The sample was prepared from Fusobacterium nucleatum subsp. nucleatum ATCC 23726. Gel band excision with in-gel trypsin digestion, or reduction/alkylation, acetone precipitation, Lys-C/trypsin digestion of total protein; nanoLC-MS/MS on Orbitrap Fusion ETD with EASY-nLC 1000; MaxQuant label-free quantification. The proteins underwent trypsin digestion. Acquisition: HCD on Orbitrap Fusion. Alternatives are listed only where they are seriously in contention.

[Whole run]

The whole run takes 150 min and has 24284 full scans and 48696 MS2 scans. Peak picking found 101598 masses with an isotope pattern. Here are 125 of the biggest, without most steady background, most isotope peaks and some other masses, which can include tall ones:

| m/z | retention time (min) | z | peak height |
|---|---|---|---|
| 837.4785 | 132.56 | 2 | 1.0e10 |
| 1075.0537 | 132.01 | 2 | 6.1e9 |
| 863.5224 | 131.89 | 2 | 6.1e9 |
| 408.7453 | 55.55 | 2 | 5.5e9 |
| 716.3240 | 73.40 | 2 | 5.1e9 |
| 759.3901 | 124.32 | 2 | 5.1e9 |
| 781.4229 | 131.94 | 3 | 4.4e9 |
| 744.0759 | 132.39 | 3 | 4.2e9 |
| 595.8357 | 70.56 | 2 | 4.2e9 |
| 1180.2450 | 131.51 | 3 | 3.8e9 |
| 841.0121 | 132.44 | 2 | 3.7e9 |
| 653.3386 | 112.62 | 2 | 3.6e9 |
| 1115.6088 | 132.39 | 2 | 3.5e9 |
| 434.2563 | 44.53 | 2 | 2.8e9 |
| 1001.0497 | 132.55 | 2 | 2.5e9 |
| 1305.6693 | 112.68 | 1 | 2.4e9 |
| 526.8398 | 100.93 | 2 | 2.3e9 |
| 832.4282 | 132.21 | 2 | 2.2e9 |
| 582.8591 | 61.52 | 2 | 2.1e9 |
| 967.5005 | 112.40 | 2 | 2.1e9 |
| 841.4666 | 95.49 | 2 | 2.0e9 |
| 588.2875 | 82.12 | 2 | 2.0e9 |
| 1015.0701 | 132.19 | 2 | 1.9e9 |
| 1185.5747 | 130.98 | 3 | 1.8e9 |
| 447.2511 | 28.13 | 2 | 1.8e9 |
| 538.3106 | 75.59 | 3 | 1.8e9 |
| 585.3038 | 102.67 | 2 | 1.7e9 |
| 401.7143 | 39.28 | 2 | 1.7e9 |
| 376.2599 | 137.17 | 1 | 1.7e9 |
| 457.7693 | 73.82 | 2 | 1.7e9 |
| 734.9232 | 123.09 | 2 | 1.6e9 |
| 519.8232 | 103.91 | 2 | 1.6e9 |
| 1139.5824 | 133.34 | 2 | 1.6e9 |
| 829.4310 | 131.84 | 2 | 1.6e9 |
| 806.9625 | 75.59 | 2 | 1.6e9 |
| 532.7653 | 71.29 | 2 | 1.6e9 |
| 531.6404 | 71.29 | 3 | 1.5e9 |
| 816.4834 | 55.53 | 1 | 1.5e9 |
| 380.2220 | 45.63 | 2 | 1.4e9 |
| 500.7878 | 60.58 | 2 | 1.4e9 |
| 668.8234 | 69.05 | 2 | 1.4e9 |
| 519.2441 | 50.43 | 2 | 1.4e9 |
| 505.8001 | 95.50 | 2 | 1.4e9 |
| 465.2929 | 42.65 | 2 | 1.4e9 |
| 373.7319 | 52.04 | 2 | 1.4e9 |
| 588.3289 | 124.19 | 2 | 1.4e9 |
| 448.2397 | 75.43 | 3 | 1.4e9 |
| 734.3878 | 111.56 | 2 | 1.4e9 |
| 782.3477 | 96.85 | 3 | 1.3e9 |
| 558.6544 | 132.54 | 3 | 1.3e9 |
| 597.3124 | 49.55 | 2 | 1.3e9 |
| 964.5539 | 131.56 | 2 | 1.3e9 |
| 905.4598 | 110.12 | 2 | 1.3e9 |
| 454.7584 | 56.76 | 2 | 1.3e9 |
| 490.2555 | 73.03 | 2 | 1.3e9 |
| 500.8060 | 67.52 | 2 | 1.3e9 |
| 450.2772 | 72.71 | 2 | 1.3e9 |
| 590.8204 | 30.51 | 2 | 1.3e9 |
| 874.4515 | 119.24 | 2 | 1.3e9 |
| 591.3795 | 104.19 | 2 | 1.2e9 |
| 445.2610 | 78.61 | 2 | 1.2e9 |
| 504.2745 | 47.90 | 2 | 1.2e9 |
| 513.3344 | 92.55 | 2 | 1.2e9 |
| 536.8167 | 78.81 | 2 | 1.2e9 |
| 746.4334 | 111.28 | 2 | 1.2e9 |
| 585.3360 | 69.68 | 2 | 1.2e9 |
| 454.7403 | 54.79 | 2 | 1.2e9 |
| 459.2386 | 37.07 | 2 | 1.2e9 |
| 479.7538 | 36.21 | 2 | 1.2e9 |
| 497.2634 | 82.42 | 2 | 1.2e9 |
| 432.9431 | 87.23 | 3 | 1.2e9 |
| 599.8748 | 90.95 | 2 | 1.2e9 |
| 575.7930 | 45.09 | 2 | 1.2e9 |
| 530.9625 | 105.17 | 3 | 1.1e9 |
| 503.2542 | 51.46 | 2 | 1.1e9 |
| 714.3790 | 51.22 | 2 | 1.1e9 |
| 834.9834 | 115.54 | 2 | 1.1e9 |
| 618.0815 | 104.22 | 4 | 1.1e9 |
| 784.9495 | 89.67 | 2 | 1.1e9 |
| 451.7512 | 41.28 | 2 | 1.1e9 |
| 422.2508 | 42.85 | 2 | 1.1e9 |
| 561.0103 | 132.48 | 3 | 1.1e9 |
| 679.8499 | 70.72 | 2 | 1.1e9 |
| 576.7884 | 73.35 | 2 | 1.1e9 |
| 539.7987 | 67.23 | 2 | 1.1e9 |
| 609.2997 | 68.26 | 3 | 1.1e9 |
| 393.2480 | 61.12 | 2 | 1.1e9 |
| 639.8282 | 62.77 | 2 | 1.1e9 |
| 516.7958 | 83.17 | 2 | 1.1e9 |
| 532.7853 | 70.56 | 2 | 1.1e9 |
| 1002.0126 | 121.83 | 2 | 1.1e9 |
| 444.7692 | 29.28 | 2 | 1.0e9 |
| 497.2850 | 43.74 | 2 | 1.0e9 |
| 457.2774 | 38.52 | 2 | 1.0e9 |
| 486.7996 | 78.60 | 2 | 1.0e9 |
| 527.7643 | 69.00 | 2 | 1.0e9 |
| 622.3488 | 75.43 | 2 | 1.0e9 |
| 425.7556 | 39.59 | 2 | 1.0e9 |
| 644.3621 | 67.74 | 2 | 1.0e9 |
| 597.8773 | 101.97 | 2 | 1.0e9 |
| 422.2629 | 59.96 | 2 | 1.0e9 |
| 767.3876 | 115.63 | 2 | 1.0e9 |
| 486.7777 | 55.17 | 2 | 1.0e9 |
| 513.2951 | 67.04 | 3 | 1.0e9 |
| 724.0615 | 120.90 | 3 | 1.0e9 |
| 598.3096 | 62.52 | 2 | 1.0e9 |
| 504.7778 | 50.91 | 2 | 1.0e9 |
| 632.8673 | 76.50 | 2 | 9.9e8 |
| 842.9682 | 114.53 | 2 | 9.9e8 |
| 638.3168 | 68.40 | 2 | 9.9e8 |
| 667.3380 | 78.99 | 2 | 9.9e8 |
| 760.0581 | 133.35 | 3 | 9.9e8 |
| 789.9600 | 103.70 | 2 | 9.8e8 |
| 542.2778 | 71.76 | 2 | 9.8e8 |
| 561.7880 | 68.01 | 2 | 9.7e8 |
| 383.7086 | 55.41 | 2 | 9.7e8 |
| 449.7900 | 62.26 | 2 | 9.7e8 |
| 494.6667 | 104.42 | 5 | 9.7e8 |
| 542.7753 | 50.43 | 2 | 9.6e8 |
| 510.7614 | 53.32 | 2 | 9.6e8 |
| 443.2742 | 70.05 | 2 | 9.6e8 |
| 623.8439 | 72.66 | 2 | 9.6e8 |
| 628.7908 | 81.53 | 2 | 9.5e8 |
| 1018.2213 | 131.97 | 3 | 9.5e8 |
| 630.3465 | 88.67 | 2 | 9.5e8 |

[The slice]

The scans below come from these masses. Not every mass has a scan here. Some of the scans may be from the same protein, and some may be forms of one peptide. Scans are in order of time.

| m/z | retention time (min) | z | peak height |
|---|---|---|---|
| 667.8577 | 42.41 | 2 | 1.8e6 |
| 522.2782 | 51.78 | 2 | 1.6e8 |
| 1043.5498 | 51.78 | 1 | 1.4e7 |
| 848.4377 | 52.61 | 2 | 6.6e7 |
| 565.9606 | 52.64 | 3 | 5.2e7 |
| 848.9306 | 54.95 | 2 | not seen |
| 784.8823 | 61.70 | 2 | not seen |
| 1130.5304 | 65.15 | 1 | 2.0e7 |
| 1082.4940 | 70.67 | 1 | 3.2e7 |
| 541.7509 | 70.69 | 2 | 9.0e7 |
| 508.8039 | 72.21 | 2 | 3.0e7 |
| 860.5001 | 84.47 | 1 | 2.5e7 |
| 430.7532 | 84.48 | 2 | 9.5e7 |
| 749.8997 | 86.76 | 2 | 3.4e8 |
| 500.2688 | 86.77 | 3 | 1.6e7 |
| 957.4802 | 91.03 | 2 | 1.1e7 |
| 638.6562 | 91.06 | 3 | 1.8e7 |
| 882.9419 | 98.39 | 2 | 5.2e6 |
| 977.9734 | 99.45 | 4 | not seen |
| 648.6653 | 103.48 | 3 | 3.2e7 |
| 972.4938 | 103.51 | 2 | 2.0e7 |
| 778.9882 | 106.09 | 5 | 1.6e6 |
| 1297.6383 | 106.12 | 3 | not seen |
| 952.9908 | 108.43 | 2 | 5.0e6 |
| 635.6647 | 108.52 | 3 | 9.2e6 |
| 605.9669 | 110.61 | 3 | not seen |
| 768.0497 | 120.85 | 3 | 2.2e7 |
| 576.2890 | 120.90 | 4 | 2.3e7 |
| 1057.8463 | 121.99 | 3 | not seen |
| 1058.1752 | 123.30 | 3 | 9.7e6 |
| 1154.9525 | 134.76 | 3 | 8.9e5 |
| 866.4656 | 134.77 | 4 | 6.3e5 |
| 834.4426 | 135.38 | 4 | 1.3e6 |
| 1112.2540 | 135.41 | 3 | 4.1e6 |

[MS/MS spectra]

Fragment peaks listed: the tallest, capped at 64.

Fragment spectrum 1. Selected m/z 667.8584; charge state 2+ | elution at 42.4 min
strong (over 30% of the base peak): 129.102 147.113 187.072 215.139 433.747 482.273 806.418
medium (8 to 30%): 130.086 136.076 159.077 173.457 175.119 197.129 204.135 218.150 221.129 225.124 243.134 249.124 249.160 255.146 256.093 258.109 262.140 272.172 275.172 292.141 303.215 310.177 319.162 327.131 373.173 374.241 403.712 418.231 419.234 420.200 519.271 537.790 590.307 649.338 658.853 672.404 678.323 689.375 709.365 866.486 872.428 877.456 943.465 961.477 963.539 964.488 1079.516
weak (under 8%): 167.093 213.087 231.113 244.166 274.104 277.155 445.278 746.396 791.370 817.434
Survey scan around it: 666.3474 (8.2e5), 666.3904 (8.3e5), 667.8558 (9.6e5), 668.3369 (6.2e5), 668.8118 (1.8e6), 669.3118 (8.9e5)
Fragment matches: y(1) +K = 147.113, y(2) +A = 218.150, y(3) +G = 275.172, y(4) +V = 374.241, y(5) +A = 445.278, y(7) +QV = 672.404, y(8) +H[Carbamidomethyl] = 866.486, y(8)(2+) = 433.747, y(9) +P = 963.539, y(9)(2+) = 482.273, b(2) +EL = 243.134, b(6) = 791.370, b(8) +VA = 961.477, y(1)-18 = 129.102, y(1)-17 = 130.086, y(10)-18(2+) = 537.790, b(2)-18 = 225.124, b(7)-18 = 872.428, b(8)-18 = 943.465, a(2) = 215.139, precursor-18(2+) = 658.853, int(PH[Carbamidomethyl]Q) = 420.200, int(PH[Carbamidomethyl]QV) = 519.271, int(PH[Carbamidomethyl]QVA) = 590.307, int(PH[Carbamidomethyl]QVAV) = 689.375
Assignment: ELEPH[Carbamidomethyl]QVAVGAK
Estimated confidence: 0.90
Protein: FAD dependent oxidoreductase (fixC, D5REM2)

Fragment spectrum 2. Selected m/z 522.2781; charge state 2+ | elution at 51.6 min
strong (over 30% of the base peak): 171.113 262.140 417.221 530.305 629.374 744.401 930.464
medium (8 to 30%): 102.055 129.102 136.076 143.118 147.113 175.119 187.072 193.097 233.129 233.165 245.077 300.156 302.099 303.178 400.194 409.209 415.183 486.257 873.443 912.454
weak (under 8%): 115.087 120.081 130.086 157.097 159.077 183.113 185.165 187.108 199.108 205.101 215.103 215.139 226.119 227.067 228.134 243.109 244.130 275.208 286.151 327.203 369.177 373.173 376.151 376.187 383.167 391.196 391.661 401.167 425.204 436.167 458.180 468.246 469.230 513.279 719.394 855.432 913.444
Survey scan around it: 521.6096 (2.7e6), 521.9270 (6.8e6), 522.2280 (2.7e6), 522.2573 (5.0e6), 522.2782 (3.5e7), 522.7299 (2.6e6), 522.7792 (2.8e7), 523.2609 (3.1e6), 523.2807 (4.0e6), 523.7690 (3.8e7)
Fragment matches: y(1) +R = 175.119, y(2) +Q = 303.178, y(3) +N = 417.221, y(4) +I = 530.305, y(5) +V = 629.374, y(6) +D = 744.401, y(7) +E = 873.443, y(8) +G = 930.464, b(2) +LG = 171.113, b(3) +E = 300.156, b(4) +D = 415.183, y(2)-17 = 286.151, y(3)-17 = 400.194, y(7)-18 = 855.432, y(8)-18 = 912.454, y(8)-17 = 913.444, a(2) = 143.118, int(GE-28) = 159.077, int(GE) = 187.072, int(DV-28) = 187.108, int(DV) = 215.103, int(ED-18) = 227.067, int(IN) = 228.134, int(NQ) = 243.109, int(ED) = 245.077, int(GED) = 302.099, int(VIN) = 327.203, int(GEDV) = 401.167, E immonium = 102.055
Assignment: LGEDVINQR
Estimated confidence: 0.99
Protein: FAD dependent oxidoreductase (fixC, D5REM2)

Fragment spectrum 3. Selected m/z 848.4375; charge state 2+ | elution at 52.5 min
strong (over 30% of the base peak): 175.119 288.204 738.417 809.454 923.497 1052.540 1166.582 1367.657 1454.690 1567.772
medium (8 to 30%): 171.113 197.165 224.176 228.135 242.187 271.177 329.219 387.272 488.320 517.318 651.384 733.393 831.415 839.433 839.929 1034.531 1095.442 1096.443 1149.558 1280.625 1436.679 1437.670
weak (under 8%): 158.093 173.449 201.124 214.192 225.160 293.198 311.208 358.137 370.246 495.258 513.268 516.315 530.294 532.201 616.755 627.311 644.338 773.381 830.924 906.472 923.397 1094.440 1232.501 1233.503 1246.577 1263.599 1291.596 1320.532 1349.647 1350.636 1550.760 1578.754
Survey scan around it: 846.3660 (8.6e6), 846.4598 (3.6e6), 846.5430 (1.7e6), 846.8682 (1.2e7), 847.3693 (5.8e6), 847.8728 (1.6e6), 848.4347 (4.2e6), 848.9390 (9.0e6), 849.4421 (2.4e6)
Fragment matches: y(1) +R = 175.119, y(2) +L = 288.204, y(3) +V = 387.272, y(4) +T = 488.320, y(5) +Y = 651.384, y(6) +S = 738.417, y(7) +A = 809.454, y(8) +N = 923.497, y(9) +E = 1052.540, y(10) +N = 1166.582, y(11) +N = 1280.625, y(12) +S = 1367.657, y(13) +S = 1454.690, y(14) +L = 1567.772, b(2) +KL = 242.187, b(3) +S = 329.219, b(5) +SN = 530.294, b(6) +N = 644.338, b(7) +E = 773.381, y(1)-17 = 158.093, y(2)-17 = 271.177, y(3)-17 = 370.246, y(8)-17 = 906.472, y(9)-18 = 1034.531, y(10)-17 = 1149.558, y(11)-17 = 1263.599, y(12)-18 = 1349.647, y(12)-17 = 1350.636, y(13)-18 = 1436.679, y(13)-17 = 1437.670, y(14)-17 = 1550.760, b(2)-18 = 224.176, b(2)-17 = 225.160, b(3)-18 = 311.208, b(5)-17 = 513.268, b(6)-17 = 627.311, b(12)-18 = 1291.596, a(2) = 214.192, precursor-18(2+) = 839.433, precursor-17(2+) = 839.929, int(LS) = 201.124, int(NNE) = 358.137
Assignment: KLSSNNENASYTVLR
Estimated confidence: 0.99
Protein: FAD dependent oxidoreductase (fixC, D5REM2)

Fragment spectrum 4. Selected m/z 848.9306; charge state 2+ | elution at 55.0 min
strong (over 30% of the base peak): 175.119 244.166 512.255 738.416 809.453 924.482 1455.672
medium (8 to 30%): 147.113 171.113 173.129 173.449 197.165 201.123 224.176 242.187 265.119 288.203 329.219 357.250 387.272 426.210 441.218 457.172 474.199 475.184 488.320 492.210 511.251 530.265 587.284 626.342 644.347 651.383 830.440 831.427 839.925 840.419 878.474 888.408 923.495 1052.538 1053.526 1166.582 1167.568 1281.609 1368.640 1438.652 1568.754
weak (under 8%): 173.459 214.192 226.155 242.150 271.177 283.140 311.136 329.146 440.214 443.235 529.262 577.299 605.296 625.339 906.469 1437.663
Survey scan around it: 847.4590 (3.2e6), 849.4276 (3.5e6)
Compared with scan 3, the neutral mass is about 0.99 Da heavier. The peaks in common include scan 3's b(3), y(1), y(2), y(3), y(4), y(5), y(6) and y(7). Moved by the same mass: that scan's y(8) to 924.482, y(9) to 1053.526, y(10) to 1167.568, y(11) to 1281.609, y(12) to 1368.640.
Fragment matches: y(1) +R = 175.119, y(2) +L = 288.203, y(3) +V = 387.272, y(4) +T = 488.320, y(5) +Y = 651.383, y(6) +S = 738.416, y(7) +A = 809.453, y(8) +N[Deamidated] = 924.482, y(9) +E = 1053.526, y(10) +N = 1167.568, y(11) +N = 1281.609, y(12) +S = 1368.640, y(13) +S = 1455.672, y(14) +L = 1568.754, b(2) +KL = 242.187, b(3) +S = 329.219, b(8) = 888.408, y(2)-17 = 271.177, y(8)-18 = 906.469, y(13)-18 = 1437.663, y(13)-17 = 1438.652, b(2)-18 = 224.176, a(2) = 214.192, precursor-18(2+) = 839.925, precursor-17(2+) = 840.419, int(LS-28) = 173.129, int(LS) = 201.123, int(YT) = 265.119
Assignment: KLSSNNEN[Deamidated]ASYTVLR
Estimated confidence: 0.85
Other possibilities: KLSSN[Deamidated]NENASYTVLR (prob. 0.05); KLSSNN[Deamidated]ENASYTVLR (prob. 0.05)
Protein: FAD dependent oxidoreductase (fixC, D5REM2)

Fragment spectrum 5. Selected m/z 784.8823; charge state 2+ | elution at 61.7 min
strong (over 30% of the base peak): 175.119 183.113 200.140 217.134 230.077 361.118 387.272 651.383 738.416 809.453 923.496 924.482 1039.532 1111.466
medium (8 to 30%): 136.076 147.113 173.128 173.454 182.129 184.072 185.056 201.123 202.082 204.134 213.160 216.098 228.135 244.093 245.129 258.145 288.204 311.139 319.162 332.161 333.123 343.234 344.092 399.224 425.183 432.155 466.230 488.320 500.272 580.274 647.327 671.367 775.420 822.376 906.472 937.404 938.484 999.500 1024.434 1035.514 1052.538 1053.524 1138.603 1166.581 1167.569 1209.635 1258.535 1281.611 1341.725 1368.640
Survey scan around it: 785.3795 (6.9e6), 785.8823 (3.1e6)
Against scan 4, this peptide measures about 128.10 Da lighter. The peaks in common include scan 4's y(2), y(3), y(4), y(5), y(6), y(7), y(11) and y(12). Moved by the same mass: that scan's b(3) to 201.123 (b(2) here).
Fragment matches: y(1) +R = 175.119, y(2) +L = 288.204, y(3) +V = 387.272, y(4) +T = 488.320, y(5) +Y = 651.383, y(6) +S = 738.416, y(7) +A = 809.453, y(8) +N = 923.496, y(9) +E = 1052.538, y(10) +N = 1166.581, y(11) +N[Deamidated] = 1281.611, y(12) +S = 1368.640, b(2) +LS = 201.123, y(8)-17 = 906.472, y(9)-17 = 1035.514, b(2)-18 = 183.113, a(2) = 173.128, Y immonium = 136.076
Assignment: LSSN[Deamidated]NENASYTVLR
Estimated confidence: 0.55
Other possibilities: LSSNN[Deamidated]ENASYTVLR (prob. 0.25); LSSNNEN[Deamidated]ASYTVLR (prob. 0.15)
Protein: FAD dependent oxidoreductase (fixC, D5REM2)

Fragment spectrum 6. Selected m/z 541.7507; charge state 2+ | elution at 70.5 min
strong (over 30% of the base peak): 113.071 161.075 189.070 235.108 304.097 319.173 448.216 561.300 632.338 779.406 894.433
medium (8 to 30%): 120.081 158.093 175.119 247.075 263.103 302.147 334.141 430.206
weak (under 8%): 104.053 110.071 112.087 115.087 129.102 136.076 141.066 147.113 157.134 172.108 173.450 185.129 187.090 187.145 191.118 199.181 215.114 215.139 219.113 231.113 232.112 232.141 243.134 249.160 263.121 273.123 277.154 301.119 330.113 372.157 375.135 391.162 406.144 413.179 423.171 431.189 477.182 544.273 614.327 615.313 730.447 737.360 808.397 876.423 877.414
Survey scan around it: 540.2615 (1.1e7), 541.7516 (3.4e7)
Fragment matches: y(1) +R = 175.119, y(2) +G = 232.141, y(3) +S = 319.173, y(4) +E = 448.216, y(5) +I = 561.300, y(6) +A = 632.338, y(7) +F = 779.406, y(8) +D = 894.433, b(2) +GM = 189.070, b(3) +D = 304.097, y(1)-17 = 158.093, y(2)-17 = 215.114, y(3)-17 = 302.147, y(4)-18 = 430.206, y(4)-17 = 431.189, y(5)-17 = 544.273, y(6)-18 = 614.327, y(6)-17 = 615.313, y(8)-18 = 876.423, y(8)-17 = 877.414, a(2) = 161.075, int(AI-28) = 157.134, int(AI) = 185.129, int(FA-28) = 191.118, int(IE-28) = 215.139, int(FA) = 219.113, int(DF-28) = 235.108, int(IE) = 243.134, int(MD) = 247.075, int(DF) = 263.103, int(DFA) = 334.141, M immonium = 104.053, R-17 immonium = 112.087, F immonium = 120.081
Assignment: GMDFAIESGR
Estimated confidence: 0.99
Protein: FAD dependent oxidoreductase (fixC, D5REM2)

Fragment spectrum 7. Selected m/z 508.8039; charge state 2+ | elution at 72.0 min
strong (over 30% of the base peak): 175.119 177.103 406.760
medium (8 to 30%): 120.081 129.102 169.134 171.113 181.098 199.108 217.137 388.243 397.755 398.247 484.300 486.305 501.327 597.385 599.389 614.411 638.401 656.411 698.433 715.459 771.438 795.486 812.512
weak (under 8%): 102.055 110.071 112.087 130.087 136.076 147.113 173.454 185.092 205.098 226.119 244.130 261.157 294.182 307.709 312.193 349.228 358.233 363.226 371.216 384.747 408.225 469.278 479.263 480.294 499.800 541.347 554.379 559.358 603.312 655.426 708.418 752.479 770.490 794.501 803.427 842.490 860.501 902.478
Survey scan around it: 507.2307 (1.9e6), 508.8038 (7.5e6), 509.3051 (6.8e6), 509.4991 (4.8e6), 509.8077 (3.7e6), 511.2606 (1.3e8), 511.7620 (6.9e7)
Fragment matches: y(1) +R = 175.119, y(3) +GR = 388.243, y(4) +L = 501.327, y(5) +L = 614.411, y(5)(2+) = 307.709, y(6) +T = 715.459, y(6)(2+) = 358.233, y(7) +P = 812.512, y(7)(2+) = 406.760, y(8)(2+) +F = 480.294, b(2) +GF = 205.098, b(8) = 842.490, y(3)-17 = 371.216, y(4)-17 = 484.300, y(5)-17 = 597.385, y(6)-17 = 698.433, y(6)-18(2+) = 349.228, y(7)-18 = 794.501, y(7)-17 = 795.486, y(7)-18(2+) = 397.755, y(7)-17(2+) = 398.247, a(2) = 177.103, precursor-18(2+) = 499.800, int(LG) = 171.113, int(PT-18) = 181.098, int(PT) = 199.108, int(PTL-18) = 294.182, int(PTL) = 312.193, int(PTLLGR) = 638.401, R-17 immonium = 112.087, F immonium = 120.081
Assignment: GFPTLLGRR
Estimated confidence: 0.99
Protein: FAD dependent oxidoreductase (fixC, D5REM2)
Another precursor seems to contribute: LMGDIPITR, charge 2, m/z 508.28; its peaks: y(4) = 486.305, y(5) = 599.389, y(7) = 771.438, y(8) = 902.478

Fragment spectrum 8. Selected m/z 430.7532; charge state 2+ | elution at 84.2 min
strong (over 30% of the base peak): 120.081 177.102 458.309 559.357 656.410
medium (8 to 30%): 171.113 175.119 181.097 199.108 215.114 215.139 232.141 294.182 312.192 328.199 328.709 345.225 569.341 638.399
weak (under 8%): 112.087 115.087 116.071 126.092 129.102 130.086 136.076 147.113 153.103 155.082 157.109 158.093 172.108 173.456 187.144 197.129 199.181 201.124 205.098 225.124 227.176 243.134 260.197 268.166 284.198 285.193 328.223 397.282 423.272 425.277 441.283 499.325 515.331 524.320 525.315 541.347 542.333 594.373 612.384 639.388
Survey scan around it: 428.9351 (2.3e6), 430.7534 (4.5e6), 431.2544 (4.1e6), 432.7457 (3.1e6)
Compared with scan 7, the neutral mass is about 156.10 Da lighter. Recurring here: that scan's b(2) and y(1). Moved by the same mass: scan 7's y(3) to 232.141 (y(2) here), y(4) to 345.225 (y(3) here), y(5) to 458.309 (y(4) here), y(6) to 559.357 (y(5) here), y(7) to 656.410 (y(6) here).
Fragment matches: y(1) +R = 175.119, y(2) +G = 232.141, y(3) +L = 345.225, y(4) +L = 458.309, y(5) +T = 559.357, y(6) +P = 656.410, y(6)(2+) = 328.709, b(2) +GF = 205.098, y(1)-18 = 157.109, y(1)-17 = 158.093, y(2)-17 = 215.114, y(3)-17 = 328.199, y(4)-17 = 441.283, y(5)-18 = 541.347, y(5)-17 = 542.333, y(6)-18 = 638.399, y(6)-17 = 639.388, a(2) = 177.102, int(LG) = 171.113, int(PT-18) = 181.097, int(TL-28) = 187.144, int(TL-18) = 197.129, int(PT) = 199.108, int(LL-28) = 199.181, int(TL) = 215.139, int(LL) = 227.176, int(LLG) = 284.198, int(PTL-18) = 294.182, int(PTL) = 312.192, int(TLL) = 328.223, int(PTLL) = 425.277, R-17 immonium = 112.087, F immonium = 120.081
Assignment: GFPTLLGR
Estimated confidence: 0.99
Protein: FAD dependent oxidoreductase (fixC, D5REM2)

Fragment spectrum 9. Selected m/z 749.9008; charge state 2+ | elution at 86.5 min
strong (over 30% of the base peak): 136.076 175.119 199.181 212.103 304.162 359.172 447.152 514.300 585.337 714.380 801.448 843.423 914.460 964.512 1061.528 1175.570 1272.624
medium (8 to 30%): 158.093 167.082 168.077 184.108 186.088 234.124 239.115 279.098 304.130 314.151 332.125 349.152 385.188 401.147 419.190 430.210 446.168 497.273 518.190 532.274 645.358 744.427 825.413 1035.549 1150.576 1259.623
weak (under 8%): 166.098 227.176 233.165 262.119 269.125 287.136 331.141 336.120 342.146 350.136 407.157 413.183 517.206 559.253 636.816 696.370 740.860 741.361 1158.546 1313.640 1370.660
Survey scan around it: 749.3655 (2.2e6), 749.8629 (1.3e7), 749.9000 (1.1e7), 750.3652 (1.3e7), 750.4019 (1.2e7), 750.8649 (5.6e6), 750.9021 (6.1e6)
Fragment matches: y(1) +R = 175.119, y(2) +E = 304.162, y(4) +PI = 514.300, y(6) +EA = 714.380, y(7) +E = 843.423, y(9) +FA = 1061.528, y(10) +N = 1175.570, y(11) +P = 1272.624, y(11)(2+) = 636.816, b(2) +II = 227.176, b(5) +PNF = 585.337, b(8) +AEE = 914.460, y(1)-17 = 158.093, y(2)-17 = 287.136, y(4)-17 = 497.273, y(6)-18 = 696.370, y(7)-18 = 825.413, y(10)-17 = 1158.546, a(2) = 199.181, int(PN-28) = 184.108, int(PN) = 212.103, int(NF-28) = 234.124, int(NF) = 262.119, int(PNF) = 359.172, int(PNFA) = 430.210, int(PNFAE) = 559.253
Assignment: IIPNFAEEAPIER
Estimated confidence: 0.99
Protein: FAD dependent oxidoreductase (fixC, D5REM2)
Another precursor seems to contribute: QGYDAYGVILDER, charge 2, m/z 749.86; its peaks: b(2) = 186.088, b(3) = 349.152, y(3) = 419.190, y(4) = 532.274, y(5) = 645.358, y(6) = 744.427, y(7) = 801.448, y(8) = 964.512, y(9) = 1035.549, y(10) = 1150.576, y(11) = 1313.640, y(12) = 1370.660

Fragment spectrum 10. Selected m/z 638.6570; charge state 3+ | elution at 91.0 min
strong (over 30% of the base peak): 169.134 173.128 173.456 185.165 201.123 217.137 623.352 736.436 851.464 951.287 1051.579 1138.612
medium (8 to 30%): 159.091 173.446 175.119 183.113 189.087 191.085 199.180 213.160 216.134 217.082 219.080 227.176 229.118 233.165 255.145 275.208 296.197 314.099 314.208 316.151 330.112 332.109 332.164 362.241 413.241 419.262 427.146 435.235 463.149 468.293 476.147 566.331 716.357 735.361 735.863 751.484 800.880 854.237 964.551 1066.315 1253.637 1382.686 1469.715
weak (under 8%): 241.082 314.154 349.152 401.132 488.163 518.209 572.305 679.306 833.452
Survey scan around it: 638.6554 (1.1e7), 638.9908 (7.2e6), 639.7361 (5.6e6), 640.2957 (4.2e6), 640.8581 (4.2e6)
Fragment matches: y(2) +KK = 275.208, y(3) +S = 362.241, y(4) +G = 419.262, y(5) +F = 566.331, y(6) +G = 623.352, y(7) +I = 736.436, y(8) +D = 851.464, y(9) +L = 964.551, y(10) +S = 1051.579, y(11) +S = 1138.612, y(12) +D = 1253.637, y(13) +E = 1382.686, y(14) +S = 1469.715, y(14)(2+) = 735.361, y(15)(2+) +M = 800.880, b(2) +IS = 201.123, b(3) +L = 314.208, y(8)-18 = 833.452, b(2)-18 = 183.113, b(3)-18 = 296.197, a(2) = 173.128, int(SE-28) = 189.087, int(MS-28) = 191.085, int(SK) = 216.134, int(SE) = 217.082, int(MS) = 219.080, int(LD) = 229.118, int(SED-18) = 314.099, int(SLM-18) = 314.154, int(SLD) = 316.151, int(SED) = 332.109, int(SLM) = 332.164, int(GFGS) = 349.152, int(MSED) = 463.149, y(14)(2+) M+1 = 735.863
Assignment: ISLMSEDSSLDIGFGSKK
Estimated confidence: 0.99
Protein: FAD dependent oxidoreductase (fixC, D5REM2)

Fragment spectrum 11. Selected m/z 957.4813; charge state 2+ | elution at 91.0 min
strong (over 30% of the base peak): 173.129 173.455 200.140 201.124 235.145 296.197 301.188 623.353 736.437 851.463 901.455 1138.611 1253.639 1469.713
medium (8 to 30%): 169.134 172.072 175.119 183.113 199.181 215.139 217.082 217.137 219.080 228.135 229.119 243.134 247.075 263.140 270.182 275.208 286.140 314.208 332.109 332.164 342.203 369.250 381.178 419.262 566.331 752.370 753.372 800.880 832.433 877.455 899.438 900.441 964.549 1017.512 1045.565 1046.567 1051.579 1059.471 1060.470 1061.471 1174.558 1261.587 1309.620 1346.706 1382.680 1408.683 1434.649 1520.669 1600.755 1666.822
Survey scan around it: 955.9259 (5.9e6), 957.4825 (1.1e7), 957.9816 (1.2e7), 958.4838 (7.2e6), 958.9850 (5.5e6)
Same neutral mass as scan 10, at another charge and at about the same time. Recurring here: scan 10's y(8), y(9), y(10), y(11), y(12), y(13), y(14) and y(15)(2+).
Fragment matches: y(2) +KK = 275.208, y(4) +GS = 419.262, y(5) +F = 566.331, y(6) +G = 623.353, y(7) +I = 736.437, y(8) +D = 851.463, y(9) +L = 964.549, y(10) +S = 1051.579, y(11) +S = 1138.611, y(12) +D = 1253.639, y(13) +E = 1382.680, y(14) +S = 1469.713, y(15) +M = 1600.755, y(15)(2+) = 800.880, b(2) +IS = 201.124, b(3) +L = 314.208, b(2)-18 = 183.113, b(3)-18 = 296.197, a(2) = 173.129, int(SE) = 217.082, int(MS) = 219.080, int(LD) = 229.119, int(DIG) = 286.140, int(SED) = 332.109, int(SLM) = 332.164, int(LDI) = 342.203
Assignment: ISLMSEDSSLDIGFGSKK
Estimated confidence: 0.99
Protein: FAD dependent oxidoreductase (fixC, D5REM2)

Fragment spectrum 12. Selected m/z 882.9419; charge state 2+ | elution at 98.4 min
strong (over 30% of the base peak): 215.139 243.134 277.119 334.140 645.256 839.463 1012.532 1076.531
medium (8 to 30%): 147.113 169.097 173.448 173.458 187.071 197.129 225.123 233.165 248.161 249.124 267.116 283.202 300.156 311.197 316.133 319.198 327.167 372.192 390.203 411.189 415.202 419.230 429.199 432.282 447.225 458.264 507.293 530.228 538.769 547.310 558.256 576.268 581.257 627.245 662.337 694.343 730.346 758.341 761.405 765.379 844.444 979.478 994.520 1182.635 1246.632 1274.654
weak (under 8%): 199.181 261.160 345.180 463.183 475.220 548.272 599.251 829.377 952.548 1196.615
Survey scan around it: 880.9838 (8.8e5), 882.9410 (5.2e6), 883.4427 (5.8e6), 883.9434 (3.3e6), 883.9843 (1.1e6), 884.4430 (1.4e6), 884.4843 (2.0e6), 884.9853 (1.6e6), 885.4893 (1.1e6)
Fragment matches: y(1) +K = 147.113, y(2) +T = 248.161, y(3) +A = 319.198, y(4) +I = 432.282, y(5) +D = 547.310, y(6) +D = 662.337, y(7) +V = 761.405, y(9) +AM[Oxidation] = 979.478, y(10) +P = 1076.531, y(10)(2+) = 538.769, y(12) +GL = 1246.632, b(2) +EI = 243.134, b(3) +F = 390.203, b(5) +EG = 576.268, y(8)-64 = 844.444, y(10)-64 = 1012.532, y(12)-64 = 1182.635, b(2)-18 = 225.123, b(3)-18 = 372.192, b(5)-18 = 558.256, a(2) = 215.139, a(5) = 548.272, int(EGL) = 300.156, int(PAM[Oxidation]) = 316.133, int(FEG) = 334.140, int(PAM[Oxidation]V) = 415.202, int(IFEG) = 447.225, int(PAM[Oxidation]VD) = 530.228, int(PAM[Oxidation]VDD) = 645.256
Assignment: EIFEGLPAM[Oxidation]VDDIATK
Estimated confidence: 0.99
Protein: FAD dependent oxidoreductase (fixC, D5REM2)

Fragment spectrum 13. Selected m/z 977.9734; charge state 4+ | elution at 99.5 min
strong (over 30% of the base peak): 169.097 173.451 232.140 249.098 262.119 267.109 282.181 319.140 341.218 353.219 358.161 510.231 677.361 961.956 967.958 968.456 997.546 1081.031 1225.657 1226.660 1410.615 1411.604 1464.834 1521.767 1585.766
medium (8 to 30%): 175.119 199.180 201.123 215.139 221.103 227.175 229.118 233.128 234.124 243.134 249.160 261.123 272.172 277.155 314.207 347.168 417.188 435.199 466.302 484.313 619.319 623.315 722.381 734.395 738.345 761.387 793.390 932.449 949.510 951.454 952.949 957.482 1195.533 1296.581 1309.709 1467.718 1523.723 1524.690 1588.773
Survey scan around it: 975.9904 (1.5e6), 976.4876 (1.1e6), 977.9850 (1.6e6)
Fragment matches: y(1) +R = 175.119, y(5) = 677.361, y(13) = 1585.766, y(13)(2+) = 793.390, b(2) +EH = 267.109, b(4) +PA = 435.199, b(6) +IA = 619.319, y(13)-64 = 1521.767, y(13)-64(2+) = 761.387, b(2)-18 = 249.098, b(4)-18 = 417.188
Assignment: EHPAIAPYLEGGTSIEYSGHLVPEEGLHM[Oxidation]VPELYR isolated at M+2
Estimated confidence: 0.60
Protein: FAD dependent oxidoreductase (fixC, D5REM2), if the peptide is right

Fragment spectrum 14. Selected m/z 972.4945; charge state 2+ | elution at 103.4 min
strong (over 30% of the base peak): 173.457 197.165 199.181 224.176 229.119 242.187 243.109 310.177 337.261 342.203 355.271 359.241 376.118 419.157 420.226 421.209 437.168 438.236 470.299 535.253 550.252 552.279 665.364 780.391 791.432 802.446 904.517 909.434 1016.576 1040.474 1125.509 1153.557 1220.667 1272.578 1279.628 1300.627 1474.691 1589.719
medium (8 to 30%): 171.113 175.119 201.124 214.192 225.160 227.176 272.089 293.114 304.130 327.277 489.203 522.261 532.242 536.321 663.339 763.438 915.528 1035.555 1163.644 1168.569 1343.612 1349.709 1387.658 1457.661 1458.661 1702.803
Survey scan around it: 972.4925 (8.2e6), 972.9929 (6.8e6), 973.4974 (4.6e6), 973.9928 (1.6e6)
Fragment matches: y(2) +YK = 310.177, y(3) +Q = 438.236, y(4) +N = 552.279, y(5) +L = 665.364, y(6) +D = 780.391, y(7) +E = 909.434, y(8) +M = 1040.474, y(9) +I = 1153.557, y(10) +F = 1300.627, y(11) +S = 1387.658, y(12) +S = 1474.691, y(13) +D = 1589.719, y(14) +I = 1702.803, b(2) +KL = 242.187, b(3) +I = 355.271, b(4) +D = 470.299, b(7) +SSF = 791.432, b(8) +I = 904.517, b(9) +M = 1035.555, b(11) +ED = 1279.628, y(3)-18 = 420.226, y(3)-17 = 421.209, y(4)-17 = 535.253, y(12)-17 = 1457.661, b(2)-18 = 224.176, b(2)-17 = 225.160, b(3)-18 = 337.261, a(2) = 214.192, a(3) = 327.277, a(7) = 763.438, int(LI-28) = 199.181, int(ID-28) = 201.124, int(LI) = 227.176, int(ID) = 229.119, int(NQ) = 243.109, int(LID) = 342.203, int(MED) = 376.118, int(DSSF) = 437.168, int(IMED) = 489.203, y(12)-17 M+1 = 1458.661
Assignment: KLIDSSFIMEDLNQYK
Estimated confidence: 0.99
Protein: FAD dependent oxidoreductase (fixC, D5REM2)
Another precursor seems to contribute: TAYEEEGFTITNLDLAR, charge 2, m/z 971.97; its peaks: y(1) = 175.119, y(3) = 359.241, y(7) = 802.446, y(8) = 915.528, y(9) = 1016.576, y(10) = 1163.644, y(11) = 1220.667, y(12) = 1349.709

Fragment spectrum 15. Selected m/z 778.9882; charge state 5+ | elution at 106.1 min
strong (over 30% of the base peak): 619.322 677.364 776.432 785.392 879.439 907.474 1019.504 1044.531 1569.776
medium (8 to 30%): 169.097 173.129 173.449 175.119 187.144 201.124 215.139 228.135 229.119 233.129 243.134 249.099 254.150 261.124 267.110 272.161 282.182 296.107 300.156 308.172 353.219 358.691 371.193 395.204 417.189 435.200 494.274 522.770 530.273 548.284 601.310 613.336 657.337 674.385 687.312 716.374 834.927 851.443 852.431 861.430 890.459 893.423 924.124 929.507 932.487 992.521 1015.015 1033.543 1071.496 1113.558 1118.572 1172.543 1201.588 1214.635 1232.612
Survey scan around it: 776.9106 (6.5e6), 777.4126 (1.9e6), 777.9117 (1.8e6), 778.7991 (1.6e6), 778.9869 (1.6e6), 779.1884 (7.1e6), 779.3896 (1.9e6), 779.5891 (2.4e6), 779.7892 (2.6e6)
Fragment matches: y(1) +R = 175.119, y(5) = 677.364, y(6) +V = 776.432, y(7) +M = 907.474, y(8) +H = 1044.531, y(8)(2+) = 522.770, y(10) +GL = 1214.635, y(13) +PEE = 1569.776, y(13)(2+) = 785.392, y(14)(2+) +V = 834.927, y(19)(2+) = 1113.558, y(22)(3+) +SIE = 852.431, y(25)(3+) +GGT = 924.124, b(2) +EH = 267.110, b(4) +PA = 435.200, b(5) +I = 548.284, b(6) +A = 619.322, b(7) +P = 716.374, b(7)(2+) = 358.691, b(8) +Y = 879.439, b(9) +L = 992.521, b(2)-18 = 249.099, b(4)-18 = 417.189, b(5)-18 = 530.273, b(6)-18 = 601.310, b(8)-18 = 861.430, a(8) = 851.443, int(PA) = 169.097, int(SI-28) = 173.129, int(SI) = 201.124, int(LE-28) = 215.139, int(PY-28) = 233.129, int(LE) = 243.134, int(PY) = 261.124, int(PAI) = 282.182, int(LEG) = 300.156, int(GHL) = 308.172, int(PAIA) = 353.219, int(SGHL) = 395.204, int(PAIAPY) = 613.336
Assignment: EHPAIAPYLEGGTSIEYSGHLVPEEGLHMVPELYR
Estimated confidence: 0.99
Protein: FAD dependent oxidoreductase (fixC, D5REM2)

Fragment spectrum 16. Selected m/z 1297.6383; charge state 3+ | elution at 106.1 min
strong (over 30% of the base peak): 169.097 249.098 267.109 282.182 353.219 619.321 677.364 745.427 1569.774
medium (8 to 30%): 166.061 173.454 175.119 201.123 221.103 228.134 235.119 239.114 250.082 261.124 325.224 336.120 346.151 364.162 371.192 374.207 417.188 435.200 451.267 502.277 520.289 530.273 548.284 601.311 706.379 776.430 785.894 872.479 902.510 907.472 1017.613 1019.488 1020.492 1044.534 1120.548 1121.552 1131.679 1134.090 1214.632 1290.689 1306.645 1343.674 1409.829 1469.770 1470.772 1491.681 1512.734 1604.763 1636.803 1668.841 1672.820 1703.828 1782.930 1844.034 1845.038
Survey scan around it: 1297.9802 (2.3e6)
Same neutral mass as scan 15, in a different charge state and at about the same time. Shared peaks include scan 15's b(6), y(1), y(5), y(6), y(7), y(8), y(10) and y(13).
Fragment matches: y(1) +R = 175.119, y(3) +LY = 451.267, y(5) +PE = 677.364, y(6) +V = 776.430, y(7) +M = 907.472, y(8) +H = 1044.534, y(10) +GL = 1214.632, y(11) +E = 1343.674, y(13) +PE = 1569.774, y(14) +V = 1668.841, y(29)(2+) = 1636.803, b(2) +EH = 267.109, b(3) +P = 364.162, b(4) +A = 435.200, b(5) +I = 548.284, b(6) +A = 619.321, b(2)-18 = 249.098, b(3)-18 = 346.151, b(4)-18 = 417.188, b(5)-18 = 530.273, b(6)-18 = 601.311, a(2) = 239.114, a(5) = 520.289, int(PA) = 169.097, int(SI) = 201.123, int(HP) = 235.119, int(PY) = 261.124, int(PAI) = 282.182, int(PAIA) = 353.219, int(PYL) = 374.207
Assignment: EHPAIAPYLEGGTSIEYSGHLVPEEGLHMVPELYR
Estimated confidence: 0.90
Protein: FAD dependent oxidoreductase (fixC, D5REM2)

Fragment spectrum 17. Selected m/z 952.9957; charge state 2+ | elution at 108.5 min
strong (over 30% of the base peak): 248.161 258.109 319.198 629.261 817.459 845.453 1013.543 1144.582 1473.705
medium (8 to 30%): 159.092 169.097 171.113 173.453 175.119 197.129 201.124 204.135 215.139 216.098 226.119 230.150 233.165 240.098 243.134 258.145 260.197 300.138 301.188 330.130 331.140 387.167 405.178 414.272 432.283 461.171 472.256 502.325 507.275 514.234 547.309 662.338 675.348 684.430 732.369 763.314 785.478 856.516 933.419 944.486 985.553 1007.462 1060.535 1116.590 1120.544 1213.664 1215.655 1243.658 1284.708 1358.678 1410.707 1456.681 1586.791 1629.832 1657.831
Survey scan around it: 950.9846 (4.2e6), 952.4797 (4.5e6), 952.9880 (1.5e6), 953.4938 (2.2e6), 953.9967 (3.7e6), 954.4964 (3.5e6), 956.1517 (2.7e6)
Against scan 12, the neutral mass is about 140.11 Da heavier. The peaks in common include that scan's y(2), y(3), y(4), y(5) and y(6).
Fragment matches: y(2) +TK = 248.161, y(3) +A = 319.198, y(4) +I = 432.283, y(5) +D = 547.309, y(6) +D = 662.338, y(10) = 1060.535, b(5) = 675.348, b(6) +G = 732.369, b(7) +L = 845.453, b(9) +PA = 1013.543, b(9)(2+) = 507.275, b(10) +M = 1144.582, b(11) +V = 1243.658, b(12) +D = 1358.678, b(13) +D = 1473.705, b(14) +I = 1586.791, b(15) +A = 1657.831, y(2)-18 = 230.150, y(3)-18 = 301.188, y(4)-18 = 414.272, b(13)-17 = 1456.681, a(7) = 817.459, a(9) = 985.553, a(10) = 1116.590, a(11) = 1215.655, a(15) = 1629.832, precursor-17(2+) = 944.486, int(PA) = 169.097, int(GL) = 171.113, int(EI-28) = 215.139, int(EI) = 243.134, int(PAM) = 300.138, int(VDD) = 330.130, int(MVDD) = 461.171, int(PAMVD) = 514.234, int(PAMVDD) = 629.261
Assignment: REIFEGLPAMVDDIATK
Estimated confidence: 0.99
Protein: FAD dependent oxidoreductase (fixC, D5REM2)

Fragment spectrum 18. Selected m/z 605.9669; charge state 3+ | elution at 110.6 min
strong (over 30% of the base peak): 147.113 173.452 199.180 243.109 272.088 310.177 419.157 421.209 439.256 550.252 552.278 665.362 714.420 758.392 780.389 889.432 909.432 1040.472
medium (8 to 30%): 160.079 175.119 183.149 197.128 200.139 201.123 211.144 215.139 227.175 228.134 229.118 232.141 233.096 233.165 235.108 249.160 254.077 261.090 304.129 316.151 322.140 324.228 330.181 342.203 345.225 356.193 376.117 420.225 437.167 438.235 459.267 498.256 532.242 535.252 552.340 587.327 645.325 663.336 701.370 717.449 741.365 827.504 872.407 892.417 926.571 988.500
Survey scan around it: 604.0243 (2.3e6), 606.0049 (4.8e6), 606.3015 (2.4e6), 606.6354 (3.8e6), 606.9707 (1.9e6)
Against scan 14, the neutral mass is about 128.10 Da lighter. Recurring here: that scan's y(2), y(3), y(4), y(5), y(6), y(7) and y(8). Shifted by that mass: that scan's b(3) to 227.175 (b(2) here), b(4) to 342.203 (b(3) here), b(7) to 663.336 (b(6) here).
Fragment matches: y(1) +K = 147.113, y(2) +Y = 310.177, y(3) +Q = 438.235, y(4) +N = 552.278, y(5) +L = 665.362, y(6) +D = 780.389, y(7) +E = 909.432, y(8) +M = 1040.472, b(2) +LI = 227.175, b(3) +D = 342.203, b(6) +SSF = 663.336, y(3)-18 = 420.225, y(3)-17 = 421.209, y(4)-17 = 535.252, b(5)-18 = 498.256, b(6)-18 = 645.325, a(2) = 199.180, int(SSF-18) = 304.129, int(IDS) = 316.151, int(SSF) = 322.140, int(LNQ) = 356.193, int(MED) = 376.117, int(DSSF) = 437.167
Assignment: LIDSSFIMEDLNQYK
Estimated confidence: 0.99
Protein: FAD dependent oxidoreductase (fixC, D5REM2)

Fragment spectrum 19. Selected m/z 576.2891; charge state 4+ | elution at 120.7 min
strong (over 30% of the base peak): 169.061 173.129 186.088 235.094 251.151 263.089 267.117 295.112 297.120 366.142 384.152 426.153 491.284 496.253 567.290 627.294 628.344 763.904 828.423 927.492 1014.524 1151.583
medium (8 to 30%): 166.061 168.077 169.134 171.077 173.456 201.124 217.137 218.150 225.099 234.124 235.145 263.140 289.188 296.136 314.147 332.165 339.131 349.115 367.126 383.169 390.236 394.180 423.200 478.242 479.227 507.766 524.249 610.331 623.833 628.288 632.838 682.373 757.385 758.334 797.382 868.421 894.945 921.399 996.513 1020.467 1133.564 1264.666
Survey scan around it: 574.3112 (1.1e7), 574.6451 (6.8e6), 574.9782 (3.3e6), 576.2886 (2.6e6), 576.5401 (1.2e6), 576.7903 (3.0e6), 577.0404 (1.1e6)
Fragment matches: y(2) +AK = 218.150, y(3) +A = 289.188, y(4) +T = 390.236, y(5) +T = 491.284, y(6) +H = 628.344, y(7) +E = 757.385, y(8) +A = 828.423, y(9) +V = 927.492, y(10) +S = 1014.524, y(10)(2+) = 507.766, y(11) +H = 1151.583, y(12) +I = 1264.666, y(12)(2+) = 632.838, y(13)(2+) +V = 682.373, y(14)(2+) +Y = 763.904, y(16)(2+) +MM = 894.945, b(2) +QG = 186.088, b(3) +Q = 314.147, y(2)-17 = 201.124, y(6)-18 = 610.331, y(10)-18 = 996.513, y(11)-18(2+) = 567.290, y(12)-18(2+) = 623.833, b(2)-18 = 168.077, b(2)-17 = 169.061, b(3)-18 = 296.136, b(3)-17 = 297.120, b(4)-18 = 383.169, b(4)-17 = 384.152, b(5)-18 = 496.253, b(6)-18 = 627.294, b(7)-18 = 758.334, b(8)-18 = 921.399, b(9)-18 = 1020.467, int(HS) = 225.099, int(MM-28) = 235.094, int(YV-28) = 235.145, int(IH) = 251.151, int(MM) = 263.089, int(YV) = 263.140, int(MY-28) = 267.117, int(MY) = 295.112, int(SLM) = 332.165, int(MYV) = 394.180, int(MMY) = 426.153
Assignment: QGQSLMMYVIHSVAEHTTAAK
Estimated confidence: 0.99
Protein: FAD dependent oxidoreductase (fixC, D5REM2)

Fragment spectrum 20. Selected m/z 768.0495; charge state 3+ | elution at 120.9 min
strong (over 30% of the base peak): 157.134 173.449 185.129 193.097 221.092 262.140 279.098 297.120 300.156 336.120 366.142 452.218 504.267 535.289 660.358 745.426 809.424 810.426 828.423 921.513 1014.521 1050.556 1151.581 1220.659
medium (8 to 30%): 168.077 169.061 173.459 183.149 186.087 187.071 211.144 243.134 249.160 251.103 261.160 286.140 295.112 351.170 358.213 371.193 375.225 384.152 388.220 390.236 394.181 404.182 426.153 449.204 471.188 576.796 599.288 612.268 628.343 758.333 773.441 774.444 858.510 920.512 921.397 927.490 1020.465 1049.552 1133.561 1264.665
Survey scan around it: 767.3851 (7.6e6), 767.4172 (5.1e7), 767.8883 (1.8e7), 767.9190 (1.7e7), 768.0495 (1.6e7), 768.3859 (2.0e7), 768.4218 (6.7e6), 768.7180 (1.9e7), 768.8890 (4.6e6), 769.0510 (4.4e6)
The same neutral mass as scan 19, in a different charge state and at about the same time. Shared peaks include scan 19's b(2), y(4), y(6), y(8), y(9), y(10) and y(12).
Fragment matches: y(4) = 390.236, y(6) +HT = 628.343, y(8) +AE = 828.423, y(9) +V = 927.490, y(10) +S = 1014.521, y(12) +IH = 1264.665, b(2) +QG = 186.087, b(2)-18 = 168.077, b(2)-17 = 169.061, b(3)-17 = 297.120, b(4)-17 = 384.152, b(7)-18 = 758.333, b(8)-18 = 921.397, b(9)-18 = 1020.465, int(VAE) = 300.156, int(MYV) = 394.181, int(MMY) = 426.153
Assignment: QGQSLMMYVIHSVAEHTTAAK
Estimated confidence: 0.90
Protein: FAD dependent oxidoreductase (fixC, D5REM2)

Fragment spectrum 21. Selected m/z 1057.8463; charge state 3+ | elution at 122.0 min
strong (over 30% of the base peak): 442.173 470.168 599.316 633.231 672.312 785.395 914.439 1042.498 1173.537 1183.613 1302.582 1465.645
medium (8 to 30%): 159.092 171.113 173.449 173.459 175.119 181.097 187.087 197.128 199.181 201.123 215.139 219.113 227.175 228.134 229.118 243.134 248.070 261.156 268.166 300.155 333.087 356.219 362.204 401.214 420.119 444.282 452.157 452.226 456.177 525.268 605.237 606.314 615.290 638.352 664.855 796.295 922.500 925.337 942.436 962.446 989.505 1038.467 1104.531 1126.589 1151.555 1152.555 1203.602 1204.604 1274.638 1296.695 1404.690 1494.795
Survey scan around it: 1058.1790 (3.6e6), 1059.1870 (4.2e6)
Fragment matches: y(2) +NK = 261.156, y(3) +T = 362.204, y(4) +Y = 525.268, y(5) +L = 638.352, y(9) = 922.500, y(11) +GF = 1126.589, y(12) +G = 1183.613, y(13) +L = 1296.695, y(15) +PT = 1494.795, b(2) +FA = 219.113, b(10)-17 = 942.436, W immonium = 159.092
Assignment: FAVNNGEGVAWLSC[Carbamidomethyl]GDPTLGGFGGGLLYTNK
Estimated confidence: 0.90
Protein: FAD dependent oxidoreductase (fixC, D5REM2)

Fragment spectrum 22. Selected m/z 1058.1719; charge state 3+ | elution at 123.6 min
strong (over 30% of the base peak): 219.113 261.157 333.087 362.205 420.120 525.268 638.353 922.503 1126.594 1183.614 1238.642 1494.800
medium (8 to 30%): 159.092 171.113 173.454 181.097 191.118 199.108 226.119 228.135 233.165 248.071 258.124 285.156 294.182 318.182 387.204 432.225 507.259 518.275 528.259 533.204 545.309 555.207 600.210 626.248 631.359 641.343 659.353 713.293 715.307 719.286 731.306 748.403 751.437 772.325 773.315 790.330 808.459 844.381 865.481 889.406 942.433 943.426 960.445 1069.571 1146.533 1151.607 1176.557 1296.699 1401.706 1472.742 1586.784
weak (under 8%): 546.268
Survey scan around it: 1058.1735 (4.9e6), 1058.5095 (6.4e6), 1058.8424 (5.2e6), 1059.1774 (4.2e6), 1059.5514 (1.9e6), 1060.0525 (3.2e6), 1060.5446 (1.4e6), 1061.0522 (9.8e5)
Fragment matches: y(2) +NK = 261.157, y(3) +T = 362.205, y(4) +Y = 525.268, y(5) +L = 638.353, y(6) +L = 751.437, y(7) +G = 808.459, y(8) +G = 865.481, y(9) +G = 922.503, y(10) +F = 1069.571, y(11) +G = 1126.594, y(12) +G = 1183.614, y(13) +L = 1296.699, y(15) +PT = 1494.800, b(2) +FA = 219.113, b(3) +V = 318.182, b(4) +N = 432.225, b(9) = 889.406, b(10) +A = 960.445, b(11) +W = 1146.533, y(4)-18 = 507.259, b(7)-18 = 715.307, b(8)-18 = 772.325, b(8)-17 = 773.315, b(10)-18 = 942.433, b(10)-17 = 943.426, a(2) = 191.118, int(AV) = 171.113, int(PT-18) = 181.097, int(PT) = 199.108, int(GVA) = 228.135, int(SC[Carbamidomethyl]) = 248.071, int(AW) = 258.124, int(AVN) = 285.156, int(C[Carbamidomethyl]GD) = 333.087, int(WLS) = 387.204, int(SC[Carbamidomethyl]GD) = 420.120, W immonium = 159.092
Assignment: FAVNN[Deamidated]GEGVAWLSC[Carbamidomethyl]GDPTLGGFGGGLLYTNK
Estimated confidence: 0.30
Protein: FAD dependent oxidoreductase (fixC, D5REM2), if the peptide is right

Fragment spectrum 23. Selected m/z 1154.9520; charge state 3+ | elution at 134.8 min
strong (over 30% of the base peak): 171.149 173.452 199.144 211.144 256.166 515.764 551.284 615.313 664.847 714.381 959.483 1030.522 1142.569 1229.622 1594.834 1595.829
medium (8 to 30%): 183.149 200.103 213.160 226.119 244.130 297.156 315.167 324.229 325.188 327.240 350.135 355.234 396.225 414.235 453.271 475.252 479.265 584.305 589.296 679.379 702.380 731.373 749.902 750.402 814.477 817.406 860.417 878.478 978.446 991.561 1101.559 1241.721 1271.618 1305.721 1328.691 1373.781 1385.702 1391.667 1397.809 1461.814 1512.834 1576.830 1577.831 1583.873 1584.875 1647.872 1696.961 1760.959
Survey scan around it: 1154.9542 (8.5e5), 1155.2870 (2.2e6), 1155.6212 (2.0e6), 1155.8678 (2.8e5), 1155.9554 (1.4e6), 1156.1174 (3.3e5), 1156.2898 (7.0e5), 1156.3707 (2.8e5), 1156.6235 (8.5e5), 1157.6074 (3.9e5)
Fragment matches: y(4) = 479.265, y(6) +SL = 679.379, y(8) +AQ = 878.478, y(9) +L = 991.561, y(12) +NSL = 1305.721, y(14) +GV = 1461.814, y(15) +D = 1576.830, y(16) +A = 1647.872, y(17) +L = 1760.959, b(2) +VV = 199.144, b(3) +G = 256.166, b(4) +V = 355.234, b(14) = 1391.667, y(8)-64 = 814.477, y(12)-64 = 1241.721, y(14)-64 = 1397.809, y(15)-64 = 1512.834, y(16)-64 = 1583.873, y(17)-64 = 1696.961, y(31)-17(2+) = 1595.829, a(2) = 171.149, a(4) = 327.240, int(GVS-18) = 226.119, int(GVS) = 244.130, int(NSL-18) = 297.156, int(NSL) = 315.167, int(YAD) = 350.135, int(VNSL) = 414.235, y(15) M+1 = 1577.831, y(16)-64 M+1 = 1584.875
Assignment: VVGVSATGEELYADVVILADGVNSLLAQSLGM[Oxidation]KK
Estimated confidence: 0.90
Protein: FAD dependent oxidoreductase (fixC, D5REM2)

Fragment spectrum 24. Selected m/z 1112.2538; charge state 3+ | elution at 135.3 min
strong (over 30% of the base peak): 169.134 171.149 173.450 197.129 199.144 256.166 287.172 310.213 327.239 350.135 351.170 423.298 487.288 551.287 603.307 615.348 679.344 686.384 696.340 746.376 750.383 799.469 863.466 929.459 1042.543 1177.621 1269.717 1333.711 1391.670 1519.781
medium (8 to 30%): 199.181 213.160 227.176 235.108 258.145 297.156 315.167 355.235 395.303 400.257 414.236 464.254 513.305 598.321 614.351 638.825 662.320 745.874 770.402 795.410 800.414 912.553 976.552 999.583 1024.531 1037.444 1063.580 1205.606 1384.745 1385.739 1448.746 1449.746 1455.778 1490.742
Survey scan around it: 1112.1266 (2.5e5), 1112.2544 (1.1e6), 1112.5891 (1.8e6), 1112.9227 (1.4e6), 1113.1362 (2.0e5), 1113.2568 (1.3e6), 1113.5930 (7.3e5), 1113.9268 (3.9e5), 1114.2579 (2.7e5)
Compared with scan 23, the neutral mass is about 128.09 Da lighter. Recurring here: that scan's b(2), b(3), b(4) and b(14). Moved by the same mass: that scan's y(4) to 351.170 (y(3) here), y(6) to 551.287 (y(5) here), y(8) to 750.383 (y(7) here), y(9) to 863.466 (y(8) here), y(12) to 1177.621 (y(11) here).
Fragment matches: y(3) +GM[Oxidation]K = 351.170, y(4) +L = 464.254, y(5) +S = 551.287, y(6) +Q = 679.344, y(7) +A = 750.383, y(8) +L = 863.466, y(9) +L = 976.552, y(10) +S = 1063.580, y(11) +N = 1177.621, y(13) +GV = 1333.711, y(14) +D = 1448.746, y(15) +A = 1519.781, b(2) +VV = 199.144, b(3) +G = 256.166, b(4) +V = 355.235, b(6) +SA = 513.305, b(7) +T = 614.351, b(9) +GE = 800.414, b(10) +E = 929.459, b(11) +L = 1042.543, b(12) +Y = 1205.606, b(14) +AD = 1391.670, b(15) +V = 1490.742, y(3)-64 = 287.172, y(4)-64 = 400.257, y(5)-64 = 487.288, y(6)-64 = 615.348, y(6)-17 = 662.320, y(7)-64 = 686.384, y(8)-64 = 799.469, y(9)-64 = 912.553, y(10)-64 = 999.583, y(13)-64 = 1269.717, y(14)-64 = 1384.745, y(15)-64 = 1455.778, b(11)-18 = 1024.531, a(2) = 171.149, a(4) = 327.239, int(IL-28) = 199.181, int(VI) = 213.160, int(IL) = 227.176, int(YA) = 235.108, int(VSA) = 258.145, int(NSL-18) = 297.156, int(NSL) = 315.167, int(YAD) = 350.135, int(VNSL) = 414.236, y(14)-64 M+1 = 1385.739, y(14) M+1 = 1449.746
Assignment: VVGVSATGEELYADVVILADGVNSLLAQSLGM[Oxidation]K
Estimated confidence: 0.99
Protein: FAD dependent oxidoreductase (fixC, D5REM2)

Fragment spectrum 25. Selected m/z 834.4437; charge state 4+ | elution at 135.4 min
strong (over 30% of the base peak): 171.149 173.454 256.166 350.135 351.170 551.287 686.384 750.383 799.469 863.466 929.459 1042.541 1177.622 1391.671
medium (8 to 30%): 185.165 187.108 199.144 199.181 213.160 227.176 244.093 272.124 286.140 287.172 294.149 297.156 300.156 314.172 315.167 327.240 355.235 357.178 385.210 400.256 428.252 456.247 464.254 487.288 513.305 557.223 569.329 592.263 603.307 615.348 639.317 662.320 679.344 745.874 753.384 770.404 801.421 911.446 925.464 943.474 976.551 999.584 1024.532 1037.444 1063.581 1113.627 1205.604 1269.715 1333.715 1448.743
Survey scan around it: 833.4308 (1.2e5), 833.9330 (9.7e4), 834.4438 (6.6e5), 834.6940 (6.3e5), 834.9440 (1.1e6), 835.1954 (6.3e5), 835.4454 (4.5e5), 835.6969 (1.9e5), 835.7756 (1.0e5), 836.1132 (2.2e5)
The same neutral mass as scan 24, at another charge and at about the same time. The peaks in common include that scan's y(6), y(7), y(8), y(9), y(10), y(11), y(13) and y(14).
Fragment matches: y(2) +M[Oxidation]K = 294.149, y(3) +G = 351.170, y(4) +L = 464.254, y(5) +S = 551.287, y(6) +Q = 679.344, y(7) +A = 750.383, y(8) +L = 863.466, y(9) +L = 976.551, y(10) +S = 1063.581, y(11) +N = 1177.622, y(13) +GV = 1333.715, y(14) +D = 1448.743, b(2) +VV = 199.144, b(3) +G = 256.166, b(4) +V = 355.235, b(6) +SA = 513.305, b(10) = 929.459, b(11) +L = 1042.541, b(12) +Y = 1205.604, b(14) +AD = 1391.671, y(3)-64 = 287.172, y(4)-64 = 400.256, y(5)-64 = 487.288, y(6)-64 = 615.348, y(6)-17 = 662.320, y(7)-64 = 686.384, y(8)-64 = 799.469, y(10)-64 = 999.584, y(11)-64 = 1113.627, y(13)-64 = 1269.715, b(10)-18 = 911.446, b(11)-18 = 1024.532, a(2) = 171.149, a(4) = 327.240, int(VI-28) = 185.165, int(VS) = 187.108, int(IL-28) = 199.181, int(VI) = 213.160, int(IL) = 227.176, int(ADG) = 244.093, int(DGV) = 272.124, int(ADV) = 286.140, int(NSL-18) = 297.156, int(LAD) = 300.156, int(DVV) = 314.172, int(NSL) = 315.167, int(YAD) = 350.135, int(LADG) = 357.178, int(ADVV) = 385.210, int(NSLL) = 428.252
Assignment: VVGVSATGEELYADVVILADGVNSLLAQSLGM[Oxidation]K
Estimated confidence: 0.99
Protein: FAD dependent oxidoreductase (fixC, D5REM2)

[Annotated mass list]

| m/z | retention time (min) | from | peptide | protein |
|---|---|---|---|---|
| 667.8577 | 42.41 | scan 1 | ELEPH[Carbamidomethyl]QVAVGAK | fixC |
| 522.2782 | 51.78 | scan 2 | LGEDVINQR | fixC |
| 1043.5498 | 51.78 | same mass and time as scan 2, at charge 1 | LGEDVINQR | fixC |
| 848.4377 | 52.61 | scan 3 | KLSSNNENASYTVLR | fixC |
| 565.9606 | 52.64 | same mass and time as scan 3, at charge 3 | KLSSNNENASYTVLR | fixC |
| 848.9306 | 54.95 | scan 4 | KLSSNNEN[Deamidated]ASYTVLR (site uncertain) | fixC |
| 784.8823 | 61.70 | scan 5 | LSSN[Deamidated]NENASYTVLR (site uncertain) | fixC |
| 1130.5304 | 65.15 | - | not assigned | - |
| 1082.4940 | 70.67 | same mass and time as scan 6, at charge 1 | GMDFAIESGR | fixC |
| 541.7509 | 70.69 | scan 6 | GMDFAIESGR | fixC |
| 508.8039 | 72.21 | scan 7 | GFPTLLGRR | fixC |
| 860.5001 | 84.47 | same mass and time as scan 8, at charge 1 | GFPTLLGR | fixC |
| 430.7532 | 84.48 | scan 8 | GFPTLLGR | fixC |
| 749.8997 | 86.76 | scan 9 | IIPNFAEEAPIER | fixC |
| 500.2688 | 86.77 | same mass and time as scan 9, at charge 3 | IIPNFAEEAPIER | fixC |
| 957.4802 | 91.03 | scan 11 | ISLMSEDSSLDIGFGSKK | fixC |
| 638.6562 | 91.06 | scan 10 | ISLMSEDSSLDIGFGSKK | fixC |
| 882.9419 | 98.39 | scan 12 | EIFEGLPAM[Oxidation]VDDIATK | fixC |
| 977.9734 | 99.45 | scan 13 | EHPAIAPYLEGGTSIEYSGHLVPEEGLHM[Oxidation]VPELYR isolated at M+2 (uncertain) | fixC, if the peptide is right |
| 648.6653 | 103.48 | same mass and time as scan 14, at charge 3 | KLIDSSFIMEDLNQYK | fixC |
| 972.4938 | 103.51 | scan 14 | KLIDSSFIMEDLNQYK | fixC |
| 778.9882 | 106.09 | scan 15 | EHPAIAPYLEGGTSIEYSGHLVPEEGLHMVPELYR | fixC |
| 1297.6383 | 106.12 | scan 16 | EHPAIAPYLEGGTSIEYSGHLVPEEGLHMVPELYR | fixC |
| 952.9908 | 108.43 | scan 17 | REIFEGLPAMVDDIATK | fixC |
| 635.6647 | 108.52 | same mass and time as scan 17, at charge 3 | REIFEGLPAMVDDIATK | fixC |
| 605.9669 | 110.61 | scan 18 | LIDSSFIMEDLNQYK | fixC |
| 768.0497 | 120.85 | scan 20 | QGQSLMMYVIHSVAEHTTAAK | fixC |
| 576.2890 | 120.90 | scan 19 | QGQSLMMYVIHSVAEHTTAAK | fixC |
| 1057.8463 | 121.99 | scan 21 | FAVNNGEGVAWLSC[Carbamidomethyl]GDPTLGGFGGGLLYTNK | fixC |
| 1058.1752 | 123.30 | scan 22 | FAVNN[Deamidated]GEGVAWLSC[Carbamidomethyl]GDPTLGGFGGGLLYTNK (only a guess) | fixC, if the peptide is right |
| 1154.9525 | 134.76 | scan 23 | VVGVSATGEELYADVVILADGVNSLLAQSLGM[Oxidation]KK | fixC |
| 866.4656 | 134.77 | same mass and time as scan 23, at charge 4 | VVGVSATGEELYADVVILADGVNSLLAQSLGM[Oxidation]KK | fixC |
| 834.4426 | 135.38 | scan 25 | VVGVSATGEELYADVVILADGVNSLLAQSLGM[Oxidation]K | fixC |
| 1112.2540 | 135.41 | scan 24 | VVGVSATGEELYADVVILADGVNSLLAQSLGM[Oxidation]K | fixC |

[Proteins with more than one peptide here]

- Scans 1, 2, 3, 4, 5, 6, 7, 8, 9, 10, 11, 12, 14, 15, 16, 17, 18, 19, 20, 21, 23, 24 and 25: 18 peptides of FAD dependent oxidoreductase (fixC, D5REM2). These scans cover residues 58-70, 77-108, 142-187, 192-231, 261-295, 317-326, 351-391 and 399-419 of its 431 residues. Scans 13 and 22 may belong here too.